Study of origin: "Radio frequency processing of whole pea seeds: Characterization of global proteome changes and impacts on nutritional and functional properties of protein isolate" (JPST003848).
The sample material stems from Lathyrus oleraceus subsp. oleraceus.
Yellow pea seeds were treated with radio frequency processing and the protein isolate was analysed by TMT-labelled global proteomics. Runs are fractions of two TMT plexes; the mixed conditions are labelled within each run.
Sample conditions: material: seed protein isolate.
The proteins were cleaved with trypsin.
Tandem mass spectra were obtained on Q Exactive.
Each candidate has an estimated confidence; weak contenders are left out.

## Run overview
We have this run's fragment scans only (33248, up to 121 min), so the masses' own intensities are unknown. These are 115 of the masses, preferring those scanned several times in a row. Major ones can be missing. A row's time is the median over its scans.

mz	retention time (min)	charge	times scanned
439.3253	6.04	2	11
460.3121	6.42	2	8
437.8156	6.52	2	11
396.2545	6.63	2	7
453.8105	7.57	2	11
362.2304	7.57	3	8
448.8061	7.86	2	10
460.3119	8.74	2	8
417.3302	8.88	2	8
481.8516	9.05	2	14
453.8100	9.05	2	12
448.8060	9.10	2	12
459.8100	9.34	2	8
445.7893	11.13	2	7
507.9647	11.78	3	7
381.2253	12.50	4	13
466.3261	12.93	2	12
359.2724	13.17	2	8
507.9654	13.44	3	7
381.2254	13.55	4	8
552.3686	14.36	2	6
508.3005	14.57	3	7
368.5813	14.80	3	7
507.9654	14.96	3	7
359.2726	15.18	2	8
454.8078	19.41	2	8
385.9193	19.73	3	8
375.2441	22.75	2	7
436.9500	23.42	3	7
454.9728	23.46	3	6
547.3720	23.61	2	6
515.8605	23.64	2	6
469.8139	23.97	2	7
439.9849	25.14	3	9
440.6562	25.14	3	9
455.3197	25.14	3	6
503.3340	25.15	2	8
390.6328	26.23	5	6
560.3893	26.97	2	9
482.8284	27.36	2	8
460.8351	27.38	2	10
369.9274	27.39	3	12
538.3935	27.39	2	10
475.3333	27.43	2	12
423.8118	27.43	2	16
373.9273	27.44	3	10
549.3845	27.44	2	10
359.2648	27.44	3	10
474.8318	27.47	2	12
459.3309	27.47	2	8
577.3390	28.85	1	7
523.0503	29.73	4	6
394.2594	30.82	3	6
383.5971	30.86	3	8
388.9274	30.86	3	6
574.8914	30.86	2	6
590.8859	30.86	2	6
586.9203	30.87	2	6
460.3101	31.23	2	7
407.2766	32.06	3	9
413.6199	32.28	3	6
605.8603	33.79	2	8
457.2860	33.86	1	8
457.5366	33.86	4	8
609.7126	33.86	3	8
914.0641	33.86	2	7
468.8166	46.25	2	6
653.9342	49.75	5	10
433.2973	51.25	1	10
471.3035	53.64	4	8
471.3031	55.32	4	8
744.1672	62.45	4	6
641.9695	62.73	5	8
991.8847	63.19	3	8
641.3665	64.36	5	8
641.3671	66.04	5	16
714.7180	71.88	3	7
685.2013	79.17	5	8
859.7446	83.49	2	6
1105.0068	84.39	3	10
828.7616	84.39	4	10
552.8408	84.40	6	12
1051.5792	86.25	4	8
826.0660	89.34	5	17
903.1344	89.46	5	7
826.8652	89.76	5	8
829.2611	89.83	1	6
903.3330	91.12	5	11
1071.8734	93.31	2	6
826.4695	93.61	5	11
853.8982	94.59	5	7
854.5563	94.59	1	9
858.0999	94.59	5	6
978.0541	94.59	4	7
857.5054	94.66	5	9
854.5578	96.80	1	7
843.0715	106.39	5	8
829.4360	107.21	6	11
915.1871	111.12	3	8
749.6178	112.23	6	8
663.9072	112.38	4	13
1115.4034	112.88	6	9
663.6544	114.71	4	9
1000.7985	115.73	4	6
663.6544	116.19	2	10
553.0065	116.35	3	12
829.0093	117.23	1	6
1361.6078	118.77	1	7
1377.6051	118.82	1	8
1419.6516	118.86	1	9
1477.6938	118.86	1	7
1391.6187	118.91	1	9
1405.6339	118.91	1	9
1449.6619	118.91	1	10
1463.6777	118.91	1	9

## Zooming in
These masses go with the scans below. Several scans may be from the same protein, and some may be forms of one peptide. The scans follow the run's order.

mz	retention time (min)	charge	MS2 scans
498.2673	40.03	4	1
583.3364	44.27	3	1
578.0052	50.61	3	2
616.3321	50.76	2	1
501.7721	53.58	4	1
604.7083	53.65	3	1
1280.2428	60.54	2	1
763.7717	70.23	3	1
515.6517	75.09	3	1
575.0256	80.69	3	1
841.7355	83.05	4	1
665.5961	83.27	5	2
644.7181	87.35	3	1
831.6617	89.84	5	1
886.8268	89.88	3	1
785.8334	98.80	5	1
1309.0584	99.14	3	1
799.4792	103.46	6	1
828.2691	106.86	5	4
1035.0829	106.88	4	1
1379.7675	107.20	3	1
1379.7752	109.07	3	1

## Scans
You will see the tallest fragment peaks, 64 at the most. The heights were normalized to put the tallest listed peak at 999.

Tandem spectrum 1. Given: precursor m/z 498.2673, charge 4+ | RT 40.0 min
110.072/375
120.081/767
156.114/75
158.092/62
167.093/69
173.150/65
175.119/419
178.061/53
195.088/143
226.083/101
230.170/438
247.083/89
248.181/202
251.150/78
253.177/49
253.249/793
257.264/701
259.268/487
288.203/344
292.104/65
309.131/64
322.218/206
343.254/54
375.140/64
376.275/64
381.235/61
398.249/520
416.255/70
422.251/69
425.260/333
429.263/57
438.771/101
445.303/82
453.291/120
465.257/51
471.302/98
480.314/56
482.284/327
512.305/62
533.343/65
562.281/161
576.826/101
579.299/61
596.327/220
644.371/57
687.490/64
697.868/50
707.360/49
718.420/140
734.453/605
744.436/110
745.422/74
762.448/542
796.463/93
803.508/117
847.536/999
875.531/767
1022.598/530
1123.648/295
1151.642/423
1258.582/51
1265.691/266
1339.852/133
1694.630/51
Ions assigned:
847.536 a5
120.081 imm(F)
875.531 b5
734.453 a4
762.448 b4
1022.598 b6
230.170 tag ion
1151.642 b7
175.119 y1
110.072 imm(H)
288.203 y2
425.260 y3
482.284 y4
1123.648 a7
1265.691 b8
596.327 y5
195.088 internal-GH
744.436 b4-H2O
251.150 internal-HI
745.422 b4-NH3
167.093 internal-GH-CO
533.343 b2
309.131 internal-NGH
158.092 y1-NH3
579.299 y5-NH3
644.371 b3-NH3
429.263 b5-H2O++
465.257 y4-NH3
697.868 b9++
707.360 y6-H2O
Interpretation: (+229.16)-RFQTLFENENGHIR
Match confidence: 99%
Other possibilities: nothing close
Protein: Cupin type-1 domain-containing protein (KIW84_050650, A0A9D5AEW2)

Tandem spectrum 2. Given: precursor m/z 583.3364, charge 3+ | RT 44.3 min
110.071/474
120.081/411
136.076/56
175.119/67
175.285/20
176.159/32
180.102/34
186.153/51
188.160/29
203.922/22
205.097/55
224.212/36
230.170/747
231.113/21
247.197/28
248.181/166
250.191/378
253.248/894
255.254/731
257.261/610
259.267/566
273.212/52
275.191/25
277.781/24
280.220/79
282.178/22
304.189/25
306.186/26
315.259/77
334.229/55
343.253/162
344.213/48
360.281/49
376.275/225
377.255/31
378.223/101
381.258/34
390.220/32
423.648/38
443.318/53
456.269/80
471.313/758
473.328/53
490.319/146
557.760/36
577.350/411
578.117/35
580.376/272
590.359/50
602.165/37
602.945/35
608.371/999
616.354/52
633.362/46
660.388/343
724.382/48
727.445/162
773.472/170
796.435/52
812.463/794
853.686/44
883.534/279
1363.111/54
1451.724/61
Ions assigned:
608.371 b3
812.463 b5
471.313 b2
230.170 tag ion
110.071 imm(H)
120.081 imm(F)
577.350 y3
660.388 y4-CH4SO
580.376 a3
376.275 y1
773.472 y5-CH4SO
343.253 b1
490.319 y2
378.223 b4++
456.269 b6++
315.259 a1
205.097 internal-FG
443.318 a2
590.359 b3-H2O
724.382 y4
Interpretation: (+229.16)-LQHFGVIM(+15.99)SNK(+229.16)
Match confidence: 99%
Other possibilities: nothing close
Protein: Protein-L-isoaspartate O-methyltransferase (KIW84_053486, A0A9D4WQK1)

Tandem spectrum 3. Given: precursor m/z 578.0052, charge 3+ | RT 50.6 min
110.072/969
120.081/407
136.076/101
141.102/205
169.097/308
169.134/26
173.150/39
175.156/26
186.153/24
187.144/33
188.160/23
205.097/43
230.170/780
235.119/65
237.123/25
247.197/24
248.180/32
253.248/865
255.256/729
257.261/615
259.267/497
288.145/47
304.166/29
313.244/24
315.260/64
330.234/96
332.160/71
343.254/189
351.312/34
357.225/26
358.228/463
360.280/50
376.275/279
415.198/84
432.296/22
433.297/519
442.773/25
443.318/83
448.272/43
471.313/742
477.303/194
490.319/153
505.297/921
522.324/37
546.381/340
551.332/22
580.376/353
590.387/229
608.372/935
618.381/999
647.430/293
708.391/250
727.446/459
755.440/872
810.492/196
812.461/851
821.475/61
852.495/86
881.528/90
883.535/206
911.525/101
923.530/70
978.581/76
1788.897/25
Against scan 2, the neutral mass is about 15.99 Da lighter. Recurring here: scan 2's b1, b2, b3, b5, y1 and y2. Moved by the same mass: scan 2's y4 to 708.391.
Ions assigned:
110.072 imm(H)
608.372 b3
755.440 b4
812.461 b5
230.170 tag ion
471.313 b2
727.446 a4
120.081 imm(F)
580.376 a3
376.275 y1
708.391 y4
883.535 a6
343.254 b1
490.319 y2
911.525 b6
443.318 a2
315.260 a1
821.475 y5
304.166 internal-FGV
Interpretation: (+229.16)-LQHFGVIMSNK(+229.16)
Match confidence: 99%
Other possibilities: nothing close
Protein: Protein-L-isoaspartate O-methyltransferase (KIW84_053486, A0A9D4WQK1)
Probably mixed in: (+229.16)-QFLHPAYTLGK(+229.16), 3+, precursor 578.34. Ions: y2 433.297, b2 505.297, y3 546.381, b3 618.381, y4 647.430, y5 810.492, b5 852.495, y6 881.528, b6 923.530, y7 978.581

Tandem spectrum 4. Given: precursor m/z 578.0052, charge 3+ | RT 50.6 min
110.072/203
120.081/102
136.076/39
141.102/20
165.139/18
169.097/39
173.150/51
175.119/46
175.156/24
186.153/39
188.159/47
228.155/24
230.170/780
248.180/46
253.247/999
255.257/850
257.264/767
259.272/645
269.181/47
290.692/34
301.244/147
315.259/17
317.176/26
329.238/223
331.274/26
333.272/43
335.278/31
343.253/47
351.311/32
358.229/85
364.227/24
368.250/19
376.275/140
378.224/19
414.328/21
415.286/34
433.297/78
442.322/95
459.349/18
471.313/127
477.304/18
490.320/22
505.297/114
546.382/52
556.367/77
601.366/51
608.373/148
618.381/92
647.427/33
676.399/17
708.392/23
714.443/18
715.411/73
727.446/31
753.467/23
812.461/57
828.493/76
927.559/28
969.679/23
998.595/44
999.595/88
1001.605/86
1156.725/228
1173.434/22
Same precursor as scan 3 and at about the same time. Shared peaks include scan 3's b1, b2, b3, b5, y1, y2 and y4.
Ions assigned:
230.170 tag ion
110.072 imm(H)
608.373 b3
376.275 y1
471.313 b2
120.081 imm(F)
812.461 b5
343.253 b1
708.392 y4
490.320 y2
378.224 b4++
315.259 a1
Interpretation: (+229.16)-LQHFGVIMSNK(+229.16)
Match confidence: 90%
Other possibilities: nothing close
Protein: Protein-L-isoaspartate O-methyltransferase (KIW84_053486, A0A9D4WQK1)

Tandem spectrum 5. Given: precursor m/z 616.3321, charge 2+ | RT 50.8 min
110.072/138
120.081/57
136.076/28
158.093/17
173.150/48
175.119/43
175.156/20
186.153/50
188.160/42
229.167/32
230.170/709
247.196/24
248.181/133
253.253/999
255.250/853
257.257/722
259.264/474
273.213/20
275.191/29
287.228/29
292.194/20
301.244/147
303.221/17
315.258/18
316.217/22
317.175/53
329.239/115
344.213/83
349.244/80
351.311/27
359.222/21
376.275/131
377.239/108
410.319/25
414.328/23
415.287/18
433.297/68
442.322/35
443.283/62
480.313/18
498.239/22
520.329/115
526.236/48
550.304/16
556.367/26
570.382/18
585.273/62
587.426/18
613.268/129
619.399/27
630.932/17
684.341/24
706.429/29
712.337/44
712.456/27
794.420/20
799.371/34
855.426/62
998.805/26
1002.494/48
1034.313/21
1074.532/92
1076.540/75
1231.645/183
Ions assigned:
230.170 tag ion
376.275 y1
613.268 b3
520.329 y3
377.239 b1
349.244 a1
433.297 y2
855.426 y6
585.273 a3
120.081 imm(F)
526.236 b2
712.337 b4
799.371 b5
706.429 y5
619.399 y4
684.341 a4
498.239 a2
415.287 y2-H2O
Interpretation: [+229.1629]-FC[+45.9877]SVSGK[+229.1629]
Match confidence: 90%
Other possibilities: nothing close
Protein: Protein-L-isoaspartate O-methyltransferase (KIW84_053486, A0A9D4WQK1)

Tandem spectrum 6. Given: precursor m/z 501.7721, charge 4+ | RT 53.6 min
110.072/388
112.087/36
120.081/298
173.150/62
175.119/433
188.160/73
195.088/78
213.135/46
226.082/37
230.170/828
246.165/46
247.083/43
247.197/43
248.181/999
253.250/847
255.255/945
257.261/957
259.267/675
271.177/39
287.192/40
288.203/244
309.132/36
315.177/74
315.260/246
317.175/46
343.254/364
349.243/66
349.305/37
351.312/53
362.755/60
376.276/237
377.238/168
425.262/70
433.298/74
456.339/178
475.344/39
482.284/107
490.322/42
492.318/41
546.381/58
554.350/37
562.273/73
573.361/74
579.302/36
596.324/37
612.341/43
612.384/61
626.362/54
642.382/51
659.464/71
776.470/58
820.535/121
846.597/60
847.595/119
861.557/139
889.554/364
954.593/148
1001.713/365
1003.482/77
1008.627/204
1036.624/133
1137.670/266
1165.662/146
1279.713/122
Compared with scan 1, the neutral mass is about 14.02 Da heavier. Shared peaks include that scan's y1, y2, y3, y4 and y5. Shifted by that mass: scan 1's b4 to 776.470, b5 to 889.554, b6 to 1036.624, b7 to 1165.662, b8 to 1279.713.
Ions assigned:
230.170 tag ion
175.119 y1
110.072 imm(H)
889.554 b5
120.081 imm(F)
1137.670 a7
288.203 y2
1008.627 a6
1165.662 b7
861.557 a5
1036.624 b6
1279.713 b8
482.284 y4
425.262 y3
776.470 b4
213.135 y3++
271.177 y2-NH3
596.324 y5
309.132 internal-NGH
112.087 imm(R-NH3)
579.302 y5-NH3
Interpretation: (+229.16)-R(+14.02)FQTLFENENGHIR
Match confidence: 85%
Other possibilities: nothing close
Protein: Cupin type-1 domain-containing protein (KIW84_050650, A0A9D5AEW2)

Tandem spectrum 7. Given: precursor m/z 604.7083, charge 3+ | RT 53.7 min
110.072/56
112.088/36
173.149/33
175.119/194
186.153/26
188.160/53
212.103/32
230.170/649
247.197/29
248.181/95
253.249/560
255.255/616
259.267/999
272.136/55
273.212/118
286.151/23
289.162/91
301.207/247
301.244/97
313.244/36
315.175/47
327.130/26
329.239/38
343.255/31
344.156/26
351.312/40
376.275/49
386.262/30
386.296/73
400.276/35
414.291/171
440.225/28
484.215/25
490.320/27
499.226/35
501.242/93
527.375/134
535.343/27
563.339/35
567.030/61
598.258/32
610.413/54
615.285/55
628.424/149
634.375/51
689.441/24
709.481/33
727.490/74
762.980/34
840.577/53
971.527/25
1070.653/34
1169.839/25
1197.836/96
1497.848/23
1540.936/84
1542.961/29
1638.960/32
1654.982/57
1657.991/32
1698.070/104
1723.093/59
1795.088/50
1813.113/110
Ions assigned:
230.170 tag ion
301.207 b1
414.291 b2
628.424 b4
527.375 b3
273.212 a1
1197.836 b7
289.162 y2
727.490 b5
386.296 a2
615.285 y5
272.136 y2-NH3
610.413 b4-H2O
840.577 b6
634.375 y9-H2O++
112.088 imm(R-NH3)
709.481 b5-H2O
598.258 y5-NH3
327.130 internal-PND
1169.839 a7
Interpretation: (+229.16)-AILTVLK(+229.16)PNDRN
Match confidence: 95%
Other possibilities: nothing close
Protein: a variant or close relative of Cupin type-1 domain-containing protein (KIW84_050650, A0A9D5AEW2)

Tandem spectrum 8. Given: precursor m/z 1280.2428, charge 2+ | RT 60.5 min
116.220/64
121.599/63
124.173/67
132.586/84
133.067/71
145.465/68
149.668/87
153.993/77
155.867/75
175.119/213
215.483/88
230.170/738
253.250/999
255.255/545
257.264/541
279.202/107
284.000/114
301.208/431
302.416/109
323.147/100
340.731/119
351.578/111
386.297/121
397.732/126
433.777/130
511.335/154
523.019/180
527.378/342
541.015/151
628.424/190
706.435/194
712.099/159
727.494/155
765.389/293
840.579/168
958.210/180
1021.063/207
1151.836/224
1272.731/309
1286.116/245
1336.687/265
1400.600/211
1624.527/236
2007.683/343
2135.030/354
Ions assigned:
230.170 tag ion
301.208 b1
527.378 b3
765.389 y6
175.119 y1
628.424 b4
840.579 b6
727.494 b5
386.297 a2
Interpretation: (+229.16)-AILTVLK(+229.16)PNDRDSFNLER
Match confidence: 70%
Other possibilities: (+229.16)-AILTVLK(+229.16)PDDRNSFNLER (prob. 15%)
Protein: Cupin type-1 domain-containing protein (KIW84_050650, A0A9D5AEW2), if the peptide is right

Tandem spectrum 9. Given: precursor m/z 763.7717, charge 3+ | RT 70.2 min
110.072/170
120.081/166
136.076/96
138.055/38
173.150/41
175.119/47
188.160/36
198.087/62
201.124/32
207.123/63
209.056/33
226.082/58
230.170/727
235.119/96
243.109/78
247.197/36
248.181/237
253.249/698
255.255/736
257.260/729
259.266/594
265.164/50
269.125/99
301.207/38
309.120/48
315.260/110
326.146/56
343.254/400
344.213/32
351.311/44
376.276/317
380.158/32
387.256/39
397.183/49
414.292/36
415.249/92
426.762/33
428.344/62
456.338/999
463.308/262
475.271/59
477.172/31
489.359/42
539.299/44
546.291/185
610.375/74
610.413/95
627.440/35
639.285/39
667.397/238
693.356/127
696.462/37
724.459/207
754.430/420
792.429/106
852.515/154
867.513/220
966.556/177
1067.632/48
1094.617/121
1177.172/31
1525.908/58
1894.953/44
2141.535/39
Ions assigned:
456.338 b2
230.170 tag ion
754.430 y5
343.254 b1
376.276 y1
463.308 y2
667.397 y4
867.513 y6
724.459 b5
966.556 b7
120.081 imm(F)
852.515 b6
1094.617 b8
315.260 a1
269.125 internal-PGN
610.413 b4
610.375 y3
428.344 a2
397.183 internal-PGNQ
1067.632 y8
639.285 internal-PGNQNQ
696.462 a5
Interpretation: (+229.16)-LLPGNQNQQSILSGFSK(+229.16)
Match confidence: 99%
Other possibilities: nothing close
Protein: a variant or close relative of Cupin type-1 domain-containing protein (KIW84_050650, A0A9D5AEW2)

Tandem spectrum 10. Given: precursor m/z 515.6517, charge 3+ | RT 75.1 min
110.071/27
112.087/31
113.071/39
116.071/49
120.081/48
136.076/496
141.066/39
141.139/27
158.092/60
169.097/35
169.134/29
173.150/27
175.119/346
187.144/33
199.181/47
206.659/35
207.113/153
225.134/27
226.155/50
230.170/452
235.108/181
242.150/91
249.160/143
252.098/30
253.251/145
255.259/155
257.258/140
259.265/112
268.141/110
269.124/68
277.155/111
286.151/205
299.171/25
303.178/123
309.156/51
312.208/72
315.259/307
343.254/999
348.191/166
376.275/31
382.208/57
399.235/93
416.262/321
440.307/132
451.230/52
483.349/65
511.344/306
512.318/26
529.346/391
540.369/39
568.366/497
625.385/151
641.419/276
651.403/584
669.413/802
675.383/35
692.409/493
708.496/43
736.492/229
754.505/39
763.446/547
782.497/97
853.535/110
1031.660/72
Ions assigned:
343.254 b1
669.413 b5
651.403 b5-H2O
763.446 y6
568.366 b4
136.076 imm(Y)
230.170 tag ion
175.119 y1
315.259 a1
511.344 b3
641.419 a5
249.160 internal-YL-CO
440.307 b2
277.155 internal-YL
782.497 b6
483.349 a3
158.092 y1-NH3
540.369 a4
754.505 a6
169.097 internal-PA
112.087 imm(R-NH3)
Interpretation: (+229.16)-LPAGTIVYLVNR
Match confidence: 99%
Other possibilities: nothing close
Protein: a variant or close relative of Cupin type-1 domain-containing protein (KIW84_050650, A0A9D5AEW2)

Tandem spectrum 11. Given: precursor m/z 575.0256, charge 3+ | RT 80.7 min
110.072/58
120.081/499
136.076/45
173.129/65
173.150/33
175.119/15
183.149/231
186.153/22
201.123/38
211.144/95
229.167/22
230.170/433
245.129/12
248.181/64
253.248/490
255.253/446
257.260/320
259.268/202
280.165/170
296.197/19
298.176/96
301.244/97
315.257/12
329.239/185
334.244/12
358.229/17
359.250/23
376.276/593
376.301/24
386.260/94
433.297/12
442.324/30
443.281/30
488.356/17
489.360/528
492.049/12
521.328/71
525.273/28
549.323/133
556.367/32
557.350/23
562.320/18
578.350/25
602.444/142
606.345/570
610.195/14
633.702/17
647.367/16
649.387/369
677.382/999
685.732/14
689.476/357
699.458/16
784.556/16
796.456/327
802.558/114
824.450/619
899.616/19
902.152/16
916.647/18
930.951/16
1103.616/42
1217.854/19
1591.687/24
Ions assigned:
677.382 b5
824.450 b6
376.276 y1
606.345 b4
489.360 y2
120.081 imm(F)
230.170 tag ion
649.387 a5
689.476 y4
796.456 a6
183.149 internal-PL-CO
329.239 b1
280.165 internal-PLS-H2O
602.444 y3
549.323 b3
802.558 y5
301.244 a1
298.176 internal-PLS
211.144 internal-PL
386.260 b2
521.328 a3
173.129 internal-LS-CO
136.076 imm(Y)
1103.616 b9-H2O
201.123 internal-LS
578.350 a4
359.250 y1-NH3
899.616 y6
784.556 y5-H2O
245.129 internal-FP
Interpretation: (+229.16)-VGYGAFPLSLIK(+229.16)
Match confidence: 99%
Other possibilities: nothing close
Protein: histidinol-phosphate transaminase (KIW84_012469, A0A9D5BHR9)

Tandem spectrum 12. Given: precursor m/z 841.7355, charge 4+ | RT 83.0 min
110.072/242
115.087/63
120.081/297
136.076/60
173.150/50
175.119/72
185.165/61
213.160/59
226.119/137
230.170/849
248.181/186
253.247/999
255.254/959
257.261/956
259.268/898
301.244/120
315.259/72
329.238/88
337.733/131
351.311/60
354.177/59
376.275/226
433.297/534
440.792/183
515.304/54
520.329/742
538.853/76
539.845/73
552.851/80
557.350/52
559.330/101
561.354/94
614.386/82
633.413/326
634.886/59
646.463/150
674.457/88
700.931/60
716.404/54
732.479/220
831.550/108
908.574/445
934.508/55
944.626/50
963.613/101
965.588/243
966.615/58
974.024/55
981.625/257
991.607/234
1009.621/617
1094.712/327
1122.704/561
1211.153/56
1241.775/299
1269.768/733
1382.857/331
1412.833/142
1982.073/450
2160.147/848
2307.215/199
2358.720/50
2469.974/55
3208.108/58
Ions assigned:
230.170 tag ion
2160.147 b15
520.329 y3
1269.768 b7
1009.621 b5
1122.704 b6
433.297 y2
1982.073 y16
908.574 b4
1382.857 b8
1094.712 a6
633.413 y4
1241.775 a7
120.081 imm(F)
981.625 a5
110.072 imm(H)
991.607 b5-H2O
376.275 y1
732.479 y5
2307.215 b16
646.463 a2
226.119 internal-PQ
337.733 b2++
831.550 y6
674.457 b2
552.851 b6-H2O++
185.165 internal-LV-CO
213.160 internal-LV
354.177 internal-PQQ
934.508 y15-NH3++
944.626 y7
Interpretation: (+229.16)-SK(+229.16)PHTIFLPQQTDADFILVVLSGK(+229.16) and a sodium ion in place of a proton (+21.982 Da), position not fixed by the fragments
Match confidence: 90%
Other possibilities: nothing close
Protein: Cupin type-1 domain-containing protein (KIW84_050650, A0A9D5AEW2)

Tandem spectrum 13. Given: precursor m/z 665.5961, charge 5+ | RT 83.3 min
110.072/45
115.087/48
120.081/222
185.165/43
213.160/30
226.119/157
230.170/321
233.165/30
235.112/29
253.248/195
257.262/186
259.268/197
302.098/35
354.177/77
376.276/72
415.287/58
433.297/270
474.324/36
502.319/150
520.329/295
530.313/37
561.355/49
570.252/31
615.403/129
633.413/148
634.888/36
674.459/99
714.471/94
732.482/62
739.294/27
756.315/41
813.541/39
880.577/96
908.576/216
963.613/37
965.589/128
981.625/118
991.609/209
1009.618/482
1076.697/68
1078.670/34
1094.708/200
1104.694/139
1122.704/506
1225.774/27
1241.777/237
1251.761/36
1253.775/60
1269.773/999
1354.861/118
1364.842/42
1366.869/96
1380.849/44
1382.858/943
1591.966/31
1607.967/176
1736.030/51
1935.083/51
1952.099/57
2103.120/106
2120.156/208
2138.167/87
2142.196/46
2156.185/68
Ions assigned: no assignments
Interpretation: not identified

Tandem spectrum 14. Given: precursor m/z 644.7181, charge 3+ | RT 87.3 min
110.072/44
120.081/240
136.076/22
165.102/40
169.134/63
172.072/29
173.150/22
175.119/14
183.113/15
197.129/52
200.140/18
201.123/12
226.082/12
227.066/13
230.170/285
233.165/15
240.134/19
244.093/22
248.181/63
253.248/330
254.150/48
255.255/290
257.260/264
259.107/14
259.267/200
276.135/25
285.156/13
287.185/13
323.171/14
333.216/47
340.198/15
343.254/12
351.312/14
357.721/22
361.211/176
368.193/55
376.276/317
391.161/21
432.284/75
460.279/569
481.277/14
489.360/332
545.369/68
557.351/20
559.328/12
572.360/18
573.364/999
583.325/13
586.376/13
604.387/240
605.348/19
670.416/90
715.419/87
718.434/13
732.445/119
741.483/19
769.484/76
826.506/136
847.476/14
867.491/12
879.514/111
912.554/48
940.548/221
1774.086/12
Ions assigned:
573.364 b3
460.279 b2
489.360 y2
376.276 y1
230.170 tag ion
120.081 imm(F)
604.387 y3
940.548 b7
361.211 b1
826.506 b6
732.445 y4
879.514 y5
670.416 b4
715.419 y4-NH3
769.484 b5
432.284 a2
545.369 a3
169.134 internal-PV-CO
368.193 internal-PVGN
197.129 internal-PV
912.554 a7
254.150 internal-PVG
333.216 a1
172.072 internal-GN
276.135 internal-FQ
244.093 internal-QD
357.721 y4-H2O++
391.161 internal-FQD
481.277 internal-PVGNI
586.376 y3-H2O
285.156 internal-GNI
Interpretation: (+229.16)-MVIPVGNIFQDLK(+229.16)
Match confidence: 99%
Other possibilities: nothing close
Protein: Protein-L-isoaspartate O-methyltransferase (KIW84_053486, A0A9D4WQK1)

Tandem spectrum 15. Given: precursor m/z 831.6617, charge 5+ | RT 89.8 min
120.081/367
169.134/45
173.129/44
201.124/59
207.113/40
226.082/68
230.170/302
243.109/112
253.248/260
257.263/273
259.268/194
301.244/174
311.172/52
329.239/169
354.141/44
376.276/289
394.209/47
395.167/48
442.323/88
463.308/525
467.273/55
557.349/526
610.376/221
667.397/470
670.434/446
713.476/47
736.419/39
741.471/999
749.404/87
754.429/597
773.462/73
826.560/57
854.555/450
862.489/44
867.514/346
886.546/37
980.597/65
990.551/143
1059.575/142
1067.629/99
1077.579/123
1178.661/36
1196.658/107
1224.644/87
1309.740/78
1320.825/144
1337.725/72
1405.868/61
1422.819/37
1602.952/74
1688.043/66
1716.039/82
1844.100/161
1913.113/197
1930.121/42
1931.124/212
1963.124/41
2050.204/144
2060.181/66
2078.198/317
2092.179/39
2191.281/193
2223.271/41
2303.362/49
Ions assigned:
754.429 y5
463.308 y2
667.397 y4
120.081 imm(F)
867.514 y6
230.170 tag ion
376.276 y1
610.376 y3
1067.629 y8
980.597 y7
467.273 internal-PVNR
311.172 internal-PVN
736.419 y5-H2O
1178.661 y9-NH3
Interpretation: (+229.16)-DDEDELRVLDLAIPVNRPGQIQNQQSILSGFSK(+229.16) as its M+1 isotope
Match confidence: 65%
Other possibilities: (+229.16)-DDEDELRVLDLAIPVNRPGQIQNQQ(+0.98)SILSGFSK(+229.16) (prob. 5%); (+229.16)-DDEDELRVLDLAIPVNRPGQIQN(+0.98)QQSILSGFSK(+229.16) (prob. 5%); (+229.16)-DDEDELRVLDLAIPVN(+0.98)RPGQIQNQQSILSGFSK(+229.16) (prob. 5%)
Protein: a variant or close relative of Cupin type-1 domain-containing protein (KIW84_050650, A0A9D5AEW2)

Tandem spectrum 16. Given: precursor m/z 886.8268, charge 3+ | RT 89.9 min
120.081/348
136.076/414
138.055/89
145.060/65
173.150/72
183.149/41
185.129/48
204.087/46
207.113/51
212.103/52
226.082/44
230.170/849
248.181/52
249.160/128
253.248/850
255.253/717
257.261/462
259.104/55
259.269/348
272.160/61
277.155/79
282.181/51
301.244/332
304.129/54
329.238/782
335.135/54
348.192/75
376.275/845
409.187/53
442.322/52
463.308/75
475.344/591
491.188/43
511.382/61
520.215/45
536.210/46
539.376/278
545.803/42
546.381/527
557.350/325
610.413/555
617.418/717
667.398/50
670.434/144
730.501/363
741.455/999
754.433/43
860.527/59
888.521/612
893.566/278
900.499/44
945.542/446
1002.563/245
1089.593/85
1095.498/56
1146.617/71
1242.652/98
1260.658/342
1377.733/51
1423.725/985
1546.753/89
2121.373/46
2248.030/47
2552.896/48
Ions assigned:
741.455 b5
1423.725 b12
230.170 tag ion
376.275 y1
329.238 b1
617.418 y4
888.521 b6
475.344 y2
610.413 b4
546.381 y3
945.542 b7
136.076 imm(Y)
730.501 y5
120.081 imm(F)
1260.658 b11
301.244 a1
539.376 b3
893.566 y6
1002.563 b8
249.160 internal-LY-CO
1242.652 b11-H2O
1089.593 b9
277.155 internal-LY
348.192 internal-ALY
1146.617 b10
145.060 internal-GS
272.160 internal-SAL
511.382 a3
860.527 a6
259.104 internal-SGN
335.135 internal-GNY
282.181 internal-PIA
185.129 internal-IA
Interpretation: (+229.16)-VPIAMFGGSGNYASALYIAAVK(+229.16)
Match confidence: 99%
Other possibilities: nothing close
Protein: ATP synthase subunit O, mitochondrial (KIW84_055786, A0A9D5AKD5)

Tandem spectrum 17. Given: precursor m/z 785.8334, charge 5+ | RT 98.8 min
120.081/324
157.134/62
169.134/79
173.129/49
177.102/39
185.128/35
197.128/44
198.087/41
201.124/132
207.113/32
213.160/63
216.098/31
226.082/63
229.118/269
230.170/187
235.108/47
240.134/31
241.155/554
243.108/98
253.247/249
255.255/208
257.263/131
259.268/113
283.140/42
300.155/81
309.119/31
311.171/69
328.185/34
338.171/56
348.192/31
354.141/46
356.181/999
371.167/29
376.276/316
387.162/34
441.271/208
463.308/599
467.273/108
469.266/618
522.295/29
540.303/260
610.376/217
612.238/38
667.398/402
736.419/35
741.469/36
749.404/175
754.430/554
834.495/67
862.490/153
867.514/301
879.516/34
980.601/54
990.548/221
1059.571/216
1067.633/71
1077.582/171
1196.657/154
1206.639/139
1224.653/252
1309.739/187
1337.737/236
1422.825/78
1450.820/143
Against scan 9, this peptide measures about 1635.84 Da heavier. The peaks in common include scan 9's y1, y2, y3, y4, y5, y6 and y8.
Ions assigned:
463.308 y2
754.430 y5
667.398 y4
120.081 imm(F)
376.276 y1
867.514 y6
610.376 y3
230.170 tag ion
467.273 internal-PVNR
1067.633 y8
311.171 internal-PVN
980.601 y7
283.140 internal-PGQ
736.419 y5-H2O
348.192 internal-SFL
371.167 internal-QNQ
Interpretation: (+229.16)-DLAIPVNRPGQIQSFLLPGNQNQQSILSGFSK(+229.16)
Match confidence: 90%
Other possibilities: nothing close
Protein: a variant or close relative of Cupin type-1 domain-containing protein (KIW84_050650, A0A9D5AEW2)

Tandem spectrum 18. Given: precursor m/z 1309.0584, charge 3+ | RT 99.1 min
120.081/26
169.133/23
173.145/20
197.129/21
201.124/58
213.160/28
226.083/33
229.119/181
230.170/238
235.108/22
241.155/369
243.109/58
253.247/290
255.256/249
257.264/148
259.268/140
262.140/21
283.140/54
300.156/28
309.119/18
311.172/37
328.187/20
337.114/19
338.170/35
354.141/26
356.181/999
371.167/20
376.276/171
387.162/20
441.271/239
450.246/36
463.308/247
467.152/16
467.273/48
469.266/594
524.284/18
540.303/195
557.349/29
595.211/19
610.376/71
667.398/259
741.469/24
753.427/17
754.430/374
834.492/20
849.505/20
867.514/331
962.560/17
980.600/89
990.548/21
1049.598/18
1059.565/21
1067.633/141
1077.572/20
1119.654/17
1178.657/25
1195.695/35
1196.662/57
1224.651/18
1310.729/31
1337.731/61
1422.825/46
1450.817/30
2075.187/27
The same neutral mass as scan 17, at another charge and at about the same time. Recurring here: that scan's y1, y2, y3, y4, y5, y6, y7 and y8.
Ions assigned:
754.430 y5
867.514 y6
667.398 y4
463.308 y2
230.170 tag ion
376.276 y1
1067.633 y8
980.600 y7
610.376 y3
283.140 internal-PGQ
467.273 internal-PVNR
311.172 internal-PVN
1195.695 y9
2075.187 b17-NH3
120.081 imm(F)
1178.657 y9-NH3
371.167 internal-QNQ
849.505 y6-H2O
524.284 internal-PGQIQ
Interpretation: (+229.16)-DLAIPVNRPGQIQSFLLPGNQNQQSILSGFSK(+229.16)
Match confidence: 90%
Other possibilities: nothing close
Protein: a variant or close relative of Cupin type-1 domain-containing protein (KIW84_050650, A0A9D5AEW2)

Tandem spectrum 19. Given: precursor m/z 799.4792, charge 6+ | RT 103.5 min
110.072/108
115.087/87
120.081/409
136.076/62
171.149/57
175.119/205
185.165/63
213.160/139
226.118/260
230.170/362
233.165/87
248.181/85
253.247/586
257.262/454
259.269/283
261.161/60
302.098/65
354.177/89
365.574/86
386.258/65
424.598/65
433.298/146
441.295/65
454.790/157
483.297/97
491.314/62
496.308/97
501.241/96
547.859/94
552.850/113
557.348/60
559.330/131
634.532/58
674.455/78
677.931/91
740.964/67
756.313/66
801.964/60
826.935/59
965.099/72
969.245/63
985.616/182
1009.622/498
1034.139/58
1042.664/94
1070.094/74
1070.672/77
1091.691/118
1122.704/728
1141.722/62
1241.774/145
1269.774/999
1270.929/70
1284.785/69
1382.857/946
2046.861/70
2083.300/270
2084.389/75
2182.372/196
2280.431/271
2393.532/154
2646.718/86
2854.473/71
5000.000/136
Compared with scan 12, the neutral mass is about 1427.92 Da heavier. The peaks in common include scan 12's b2, b5, b6, b7 and b8.
Ions assigned:
1269.774 b7
1382.857 b8
1122.704 b6
1009.622 b5
120.081 imm(F)
230.170 tag ion
2083.300 y15
226.118 internal-PQ
175.119 y1
2182.372 y16
985.616 y14++
454.790 b4++
1241.774 a7
213.160 internal-LV
1091.691 y16++
552.850 b6-H2O++
110.072 imm(H)
496.308 b5-H2O++
501.241 y4
354.177 internal-PQQ
233.165 internal-IF-CO
674.455 b2
1284.785 y9
386.258 b3++
302.098 internal-DAD
185.165 internal-LV-CO
261.161 internal-IF
Interpretation: (+229.16)-SK(+229.16)PHTIFLPQQTDADFILVVLSGK(+229.16)AILTVLK(+229.16)PNDR
Match confidence: 90%
Other possibilities: nothing close
Protein: Cupin type-1 domain-containing protein (KIW84_050650, A0A9D5AEW2)

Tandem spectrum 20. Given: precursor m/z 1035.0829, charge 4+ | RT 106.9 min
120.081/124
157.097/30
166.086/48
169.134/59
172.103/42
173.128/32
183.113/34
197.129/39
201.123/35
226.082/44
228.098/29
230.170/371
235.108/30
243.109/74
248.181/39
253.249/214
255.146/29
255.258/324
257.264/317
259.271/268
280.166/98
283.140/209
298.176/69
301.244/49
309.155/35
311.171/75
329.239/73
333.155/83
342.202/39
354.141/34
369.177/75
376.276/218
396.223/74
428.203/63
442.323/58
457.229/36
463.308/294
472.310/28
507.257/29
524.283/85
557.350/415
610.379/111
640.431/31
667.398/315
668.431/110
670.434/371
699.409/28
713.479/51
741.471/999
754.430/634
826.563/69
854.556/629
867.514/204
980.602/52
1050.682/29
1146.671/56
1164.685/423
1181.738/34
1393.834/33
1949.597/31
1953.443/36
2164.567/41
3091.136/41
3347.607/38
Compared with scan 18, the neutral mass is about 212.15 Da heavier. Recurring here: that scan's y1, y2, y3, y4, y5, y6 and y7.
Ions assigned:
741.471 b5
754.430 y5
854.556 b6
557.350 b3
230.170 tag ion
670.434 b4
667.398 y4
463.308 y2
376.276 y1
283.140 internal-PGQ
867.514 y6
120.081 imm(F)
610.379 y3
524.283 internal-PGQIQ
311.171 internal-PVN
243.109 internal-NQ
396.223 internal-PGQI
329.239 b1
826.563 a6
169.134 internal-PV-CO
442.323 b2
980.602 y7
713.479 a5
301.244 a1
197.129 internal-PV
342.202 internal-LDL
201.123 internal-SI
183.113 internal-SI-H2O
173.128 internal-SI-CO
235.108 internal-SF
1050.682 b8
Interpretation: (+229.16)-VLDLAIPVNRPGQIQSFLLPGNQNQQSILSGFSK(+229.16)
Match confidence: 90%
Other possibilities: nothing close
Protein: a variant or close relative of Cupin type-1 domain-containing protein (KIW84_050650, A0A9D5AEW2)

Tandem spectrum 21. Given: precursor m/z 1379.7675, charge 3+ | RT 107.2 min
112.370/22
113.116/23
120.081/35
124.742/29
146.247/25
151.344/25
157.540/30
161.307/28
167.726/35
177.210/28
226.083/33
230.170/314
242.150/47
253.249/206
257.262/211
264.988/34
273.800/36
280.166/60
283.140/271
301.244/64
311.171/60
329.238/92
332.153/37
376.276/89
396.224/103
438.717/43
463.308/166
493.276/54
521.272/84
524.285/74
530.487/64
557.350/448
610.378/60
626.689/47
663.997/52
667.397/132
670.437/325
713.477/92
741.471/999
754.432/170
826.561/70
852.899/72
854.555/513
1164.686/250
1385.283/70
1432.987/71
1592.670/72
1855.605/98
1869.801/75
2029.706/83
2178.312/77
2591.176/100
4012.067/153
Same neutral mass as scan 20, at another charge and at about the same time. The peaks in common include that scan's b4, b5, b6, y1, y2, y3, y4 and y5.
Ions assigned:
741.471 b5
854.555 b6
557.350 b3
670.437 b4
230.170 tag ion
283.140 internal-PGQ
754.432 y5
463.308 y2
667.397 y4
396.224 internal-PGQI
713.477 a5
329.238 b1
376.276 y1
524.285 internal-PGQIQ
826.561 a6
301.244 a1
610.378 y3
311.171 internal-PVN
242.150 internal-QI
120.081 imm(F)
Interpretation: (+229.16)-VLDLAIPVNRPGQIQSFLLPGNQNQQSILSGFSK(+229.16)
Match confidence: 90%
Other possibilities: nothing close
Protein: a variant or close relative of Cupin type-1 domain-containing protein (KIW84_050650, A0A9D5AEW2)

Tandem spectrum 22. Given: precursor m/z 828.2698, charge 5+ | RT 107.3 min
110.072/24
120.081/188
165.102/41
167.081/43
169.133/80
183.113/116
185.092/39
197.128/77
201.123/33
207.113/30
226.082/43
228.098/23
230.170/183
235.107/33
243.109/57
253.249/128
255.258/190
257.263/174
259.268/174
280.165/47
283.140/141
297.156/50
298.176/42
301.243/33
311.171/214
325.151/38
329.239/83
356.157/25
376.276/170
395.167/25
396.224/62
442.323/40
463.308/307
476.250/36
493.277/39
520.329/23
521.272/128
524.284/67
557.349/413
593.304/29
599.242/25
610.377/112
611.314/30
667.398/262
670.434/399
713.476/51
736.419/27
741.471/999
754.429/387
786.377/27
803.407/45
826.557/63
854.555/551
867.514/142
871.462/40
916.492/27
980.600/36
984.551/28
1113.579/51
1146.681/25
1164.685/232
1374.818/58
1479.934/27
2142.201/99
Same neutral mass as scan 20, in a different charge state and at about the same time. The peaks in common include that scan's b6, y1, y2, y3, y4, y5, y6 and y7.
Ions assigned:
741.471 b5
854.555 b6
557.349 b3
670.434 b4
754.429 y5
463.308 y2
667.398 y4
311.171 internal-PVN
120.081 imm(F)
230.170 tag ion
376.276 y1
867.514 y6
283.140 internal-PGQ
183.113 internal-SI-H2O
610.377 y3
329.239 b1
169.133 internal-PV-CO
197.128 internal-PV
524.284 internal-PGQIQ
826.557 a6
396.224 internal-PGQI
243.109 internal-NQ
713.476 a5
442.323 b2
476.250 internal-IQSF
980.600 y7
301.243 a1
201.123 internal-SI
235.107 internal-SF
207.113 internal-SF-CO
611.314 internal-PGQIQS
736.419 y5-H2O
Interpretation: (+229.16)-VLDLAIPVNRPGQIQSFLLPGNQNQQSILSGFSK(+229.16)
Match confidence: 90%
Other possibilities: nothing close
Protein: a variant or close relative of Cupin type-1 domain-containing protein (KIW84_050650, A0A9D5AEW2)

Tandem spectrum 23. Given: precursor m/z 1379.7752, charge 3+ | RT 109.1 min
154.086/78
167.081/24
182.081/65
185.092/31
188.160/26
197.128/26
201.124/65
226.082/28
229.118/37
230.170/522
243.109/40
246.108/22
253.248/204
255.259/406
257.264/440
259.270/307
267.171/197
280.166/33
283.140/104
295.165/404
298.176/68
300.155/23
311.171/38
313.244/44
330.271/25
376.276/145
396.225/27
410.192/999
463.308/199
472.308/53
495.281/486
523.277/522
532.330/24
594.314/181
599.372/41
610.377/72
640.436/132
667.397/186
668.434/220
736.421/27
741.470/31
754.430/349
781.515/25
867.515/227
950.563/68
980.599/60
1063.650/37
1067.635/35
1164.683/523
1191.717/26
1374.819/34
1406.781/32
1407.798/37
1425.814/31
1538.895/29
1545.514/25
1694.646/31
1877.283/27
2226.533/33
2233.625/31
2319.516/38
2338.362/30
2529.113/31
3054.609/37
Same neutral mass as scan 20, in a different charge state, but 2 min later. The peaks in common include that scan's b5, y1, y2, y3, y4, y5, y6 and y7.
Ions assigned:
230.170 tag ion
754.430 y5
867.515 y6
463.308 y2
667.397 y4
376.276 y1
610.377 y3
980.599 y7
1407.798 b24++
1067.635 y8
741.470 b5
736.421 y5-H2O
Interpretation: (+229.16)-VLDLAIPVNRPGQIQSFLLPGNQNQQSILSGFSK(+229.16)
Match confidence: 90%
Other possibilities: nothing close
Protein: a variant or close relative of Cupin type-1 domain-containing protein (KIW84_050650, A0A9D5AEW2)

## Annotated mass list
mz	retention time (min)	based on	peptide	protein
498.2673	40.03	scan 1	(+229.16)-RFQTLFENENGHIR	Cupin type-1 domain-containing protein (A0A9D5AEW2)
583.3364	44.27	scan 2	(+229.16)-LQHFGVIM(+15.99)SNK(+229.16)	Protein-L-isoaspartate O-methyltransferase (A0A9D4WQK1)
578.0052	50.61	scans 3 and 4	(+229.16)-LQHFGVIMSNK(+229.16)	Protein-L-isoaspartate O-methyltransferase (A0A9D4WQK1)
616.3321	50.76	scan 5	[+229.1629]-FC[+45.9877]SVSGK[+229.1629]	Protein-L-isoaspartate O-methyltransferase (A0A9D4WQK1)
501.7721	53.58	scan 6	(+229.16)-R(+14.02)FQTLFENENGHIR	Cupin type-1 domain-containing protein (A0A9D5AEW2)
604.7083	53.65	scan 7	(+229.16)-AILTVLK(+229.16)PNDRN	a variant or close relative of Cupin type-1 domain-containing protein (A0A9D5AEW2)
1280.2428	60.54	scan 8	(+229.16)-AILTVLK(+229.16)PNDRDSFNLER (uncertain)	Cupin type-1 domain-containing protein (A0A9D5AEW2), if the peptide is right
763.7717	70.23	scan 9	(+229.16)-LLPGNQNQQSILSGFSK(+229.16)	a variant or close relative of Cupin type-1 domain-containing protein (A0A9D5AEW2)
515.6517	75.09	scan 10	(+229.16)-LPAGTIVYLVNR	a variant or close relative of Cupin type-1 domain-containing protein (A0A9D5AEW2)
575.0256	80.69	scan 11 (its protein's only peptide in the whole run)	(+229.16)-VGYGAFPLSLIK(+229.16)	histidinol-phosphate transaminase (A0A9D5BHR9) (rests on one peptide)
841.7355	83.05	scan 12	(+229.16)-SK(+229.16)PHTIFLPQQTDADFILVVLSGK(+229.16) + a sodium ion in place of a proton (+21.982 Da) (site open)	Cupin type-1 domain-containing protein (A0A9D5AEW2)
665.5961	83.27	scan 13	unknown	-
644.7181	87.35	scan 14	(+229.16)-MVIPVGNIFQDLK(+229.16)	Protein-L-isoaspartate O-methyltransferase (A0A9D4WQK1)
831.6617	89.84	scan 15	(+229.16)-DDEDELRVLDLAIPVNRPGQIQNQQSILSGFSK(+229.16) as its M+1 isotope (uncertain)	a variant or close relative of Cupin type-1 domain-containing protein (A0A9D5AEW2)
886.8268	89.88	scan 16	(+229.16)-VPIAMFGGSGNYASALYIAAVK(+229.16)	ATP synthase subunit O, mitochondrial (A0A9D5AKD5)
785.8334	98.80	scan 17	(+229.16)-DLAIPVNRPGQIQSFLLPGNQNQQSILSGFSK(+229.16)	a variant or close relative of Cupin type-1 domain-containing protein (A0A9D5AEW2)
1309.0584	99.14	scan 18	(+229.16)-DLAIPVNRPGQIQSFLLPGNQNQQSILSGFSK(+229.16)	a variant or close relative of Cupin type-1 domain-containing protein (A0A9D5AEW2)
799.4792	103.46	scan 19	(+229.16)-SK(+229.16)PHTIFLPQQTDADFILVVLSGK(+229.16)AILTVLK(+229.16)PNDR	Cupin type-1 domain-containing protein (A0A9D5AEW2)
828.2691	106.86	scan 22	(+229.16)-VLDLAIPVNRPGQIQSFLLPGNQNQQSILSGFSK(+229.16)	a variant or close relative of Cupin type-1 domain-containing protein (A0A9D5AEW2)
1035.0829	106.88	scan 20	(+229.16)-VLDLAIPVNRPGQIQSFLLPGNQNQQSILSGFSK(+229.16)	a variant or close relative of Cupin type-1 domain-containing protein (A0A9D5AEW2)
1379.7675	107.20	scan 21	(+229.16)-VLDLAIPVNRPGQIQSFLLPGNQNQQSILSGFSK(+229.16)	a variant or close relative of Cupin type-1 domain-containing protein (A0A9D5AEW2)
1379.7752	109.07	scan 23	(+229.16)-VLDLAIPVNRPGQIQSFLLPGNQNQQSILSGFSK(+229.16)	a variant or close relative of Cupin type-1 domain-containing protein (A0A9D5AEW2)

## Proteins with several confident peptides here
- Scans 1, 6, 7, 9, 10, 12, 15, 17, 18, 19, 20, 21, 22 and 23: 9 peptides of Cupin type-1 domain-containing protein (KIW84_050650, A0A9D5AEW2) or of its close relatives. Scan 8 may belong here too.
- Scans 2, 3, 4, 5 and 14: 3 peptides of Protein-L-isoaspartate O-methyltransferase (KIW84_053486, A0A9D4WQK1). These scans cover residues 64-70, 80-90 and 246-258 of its 291 residues.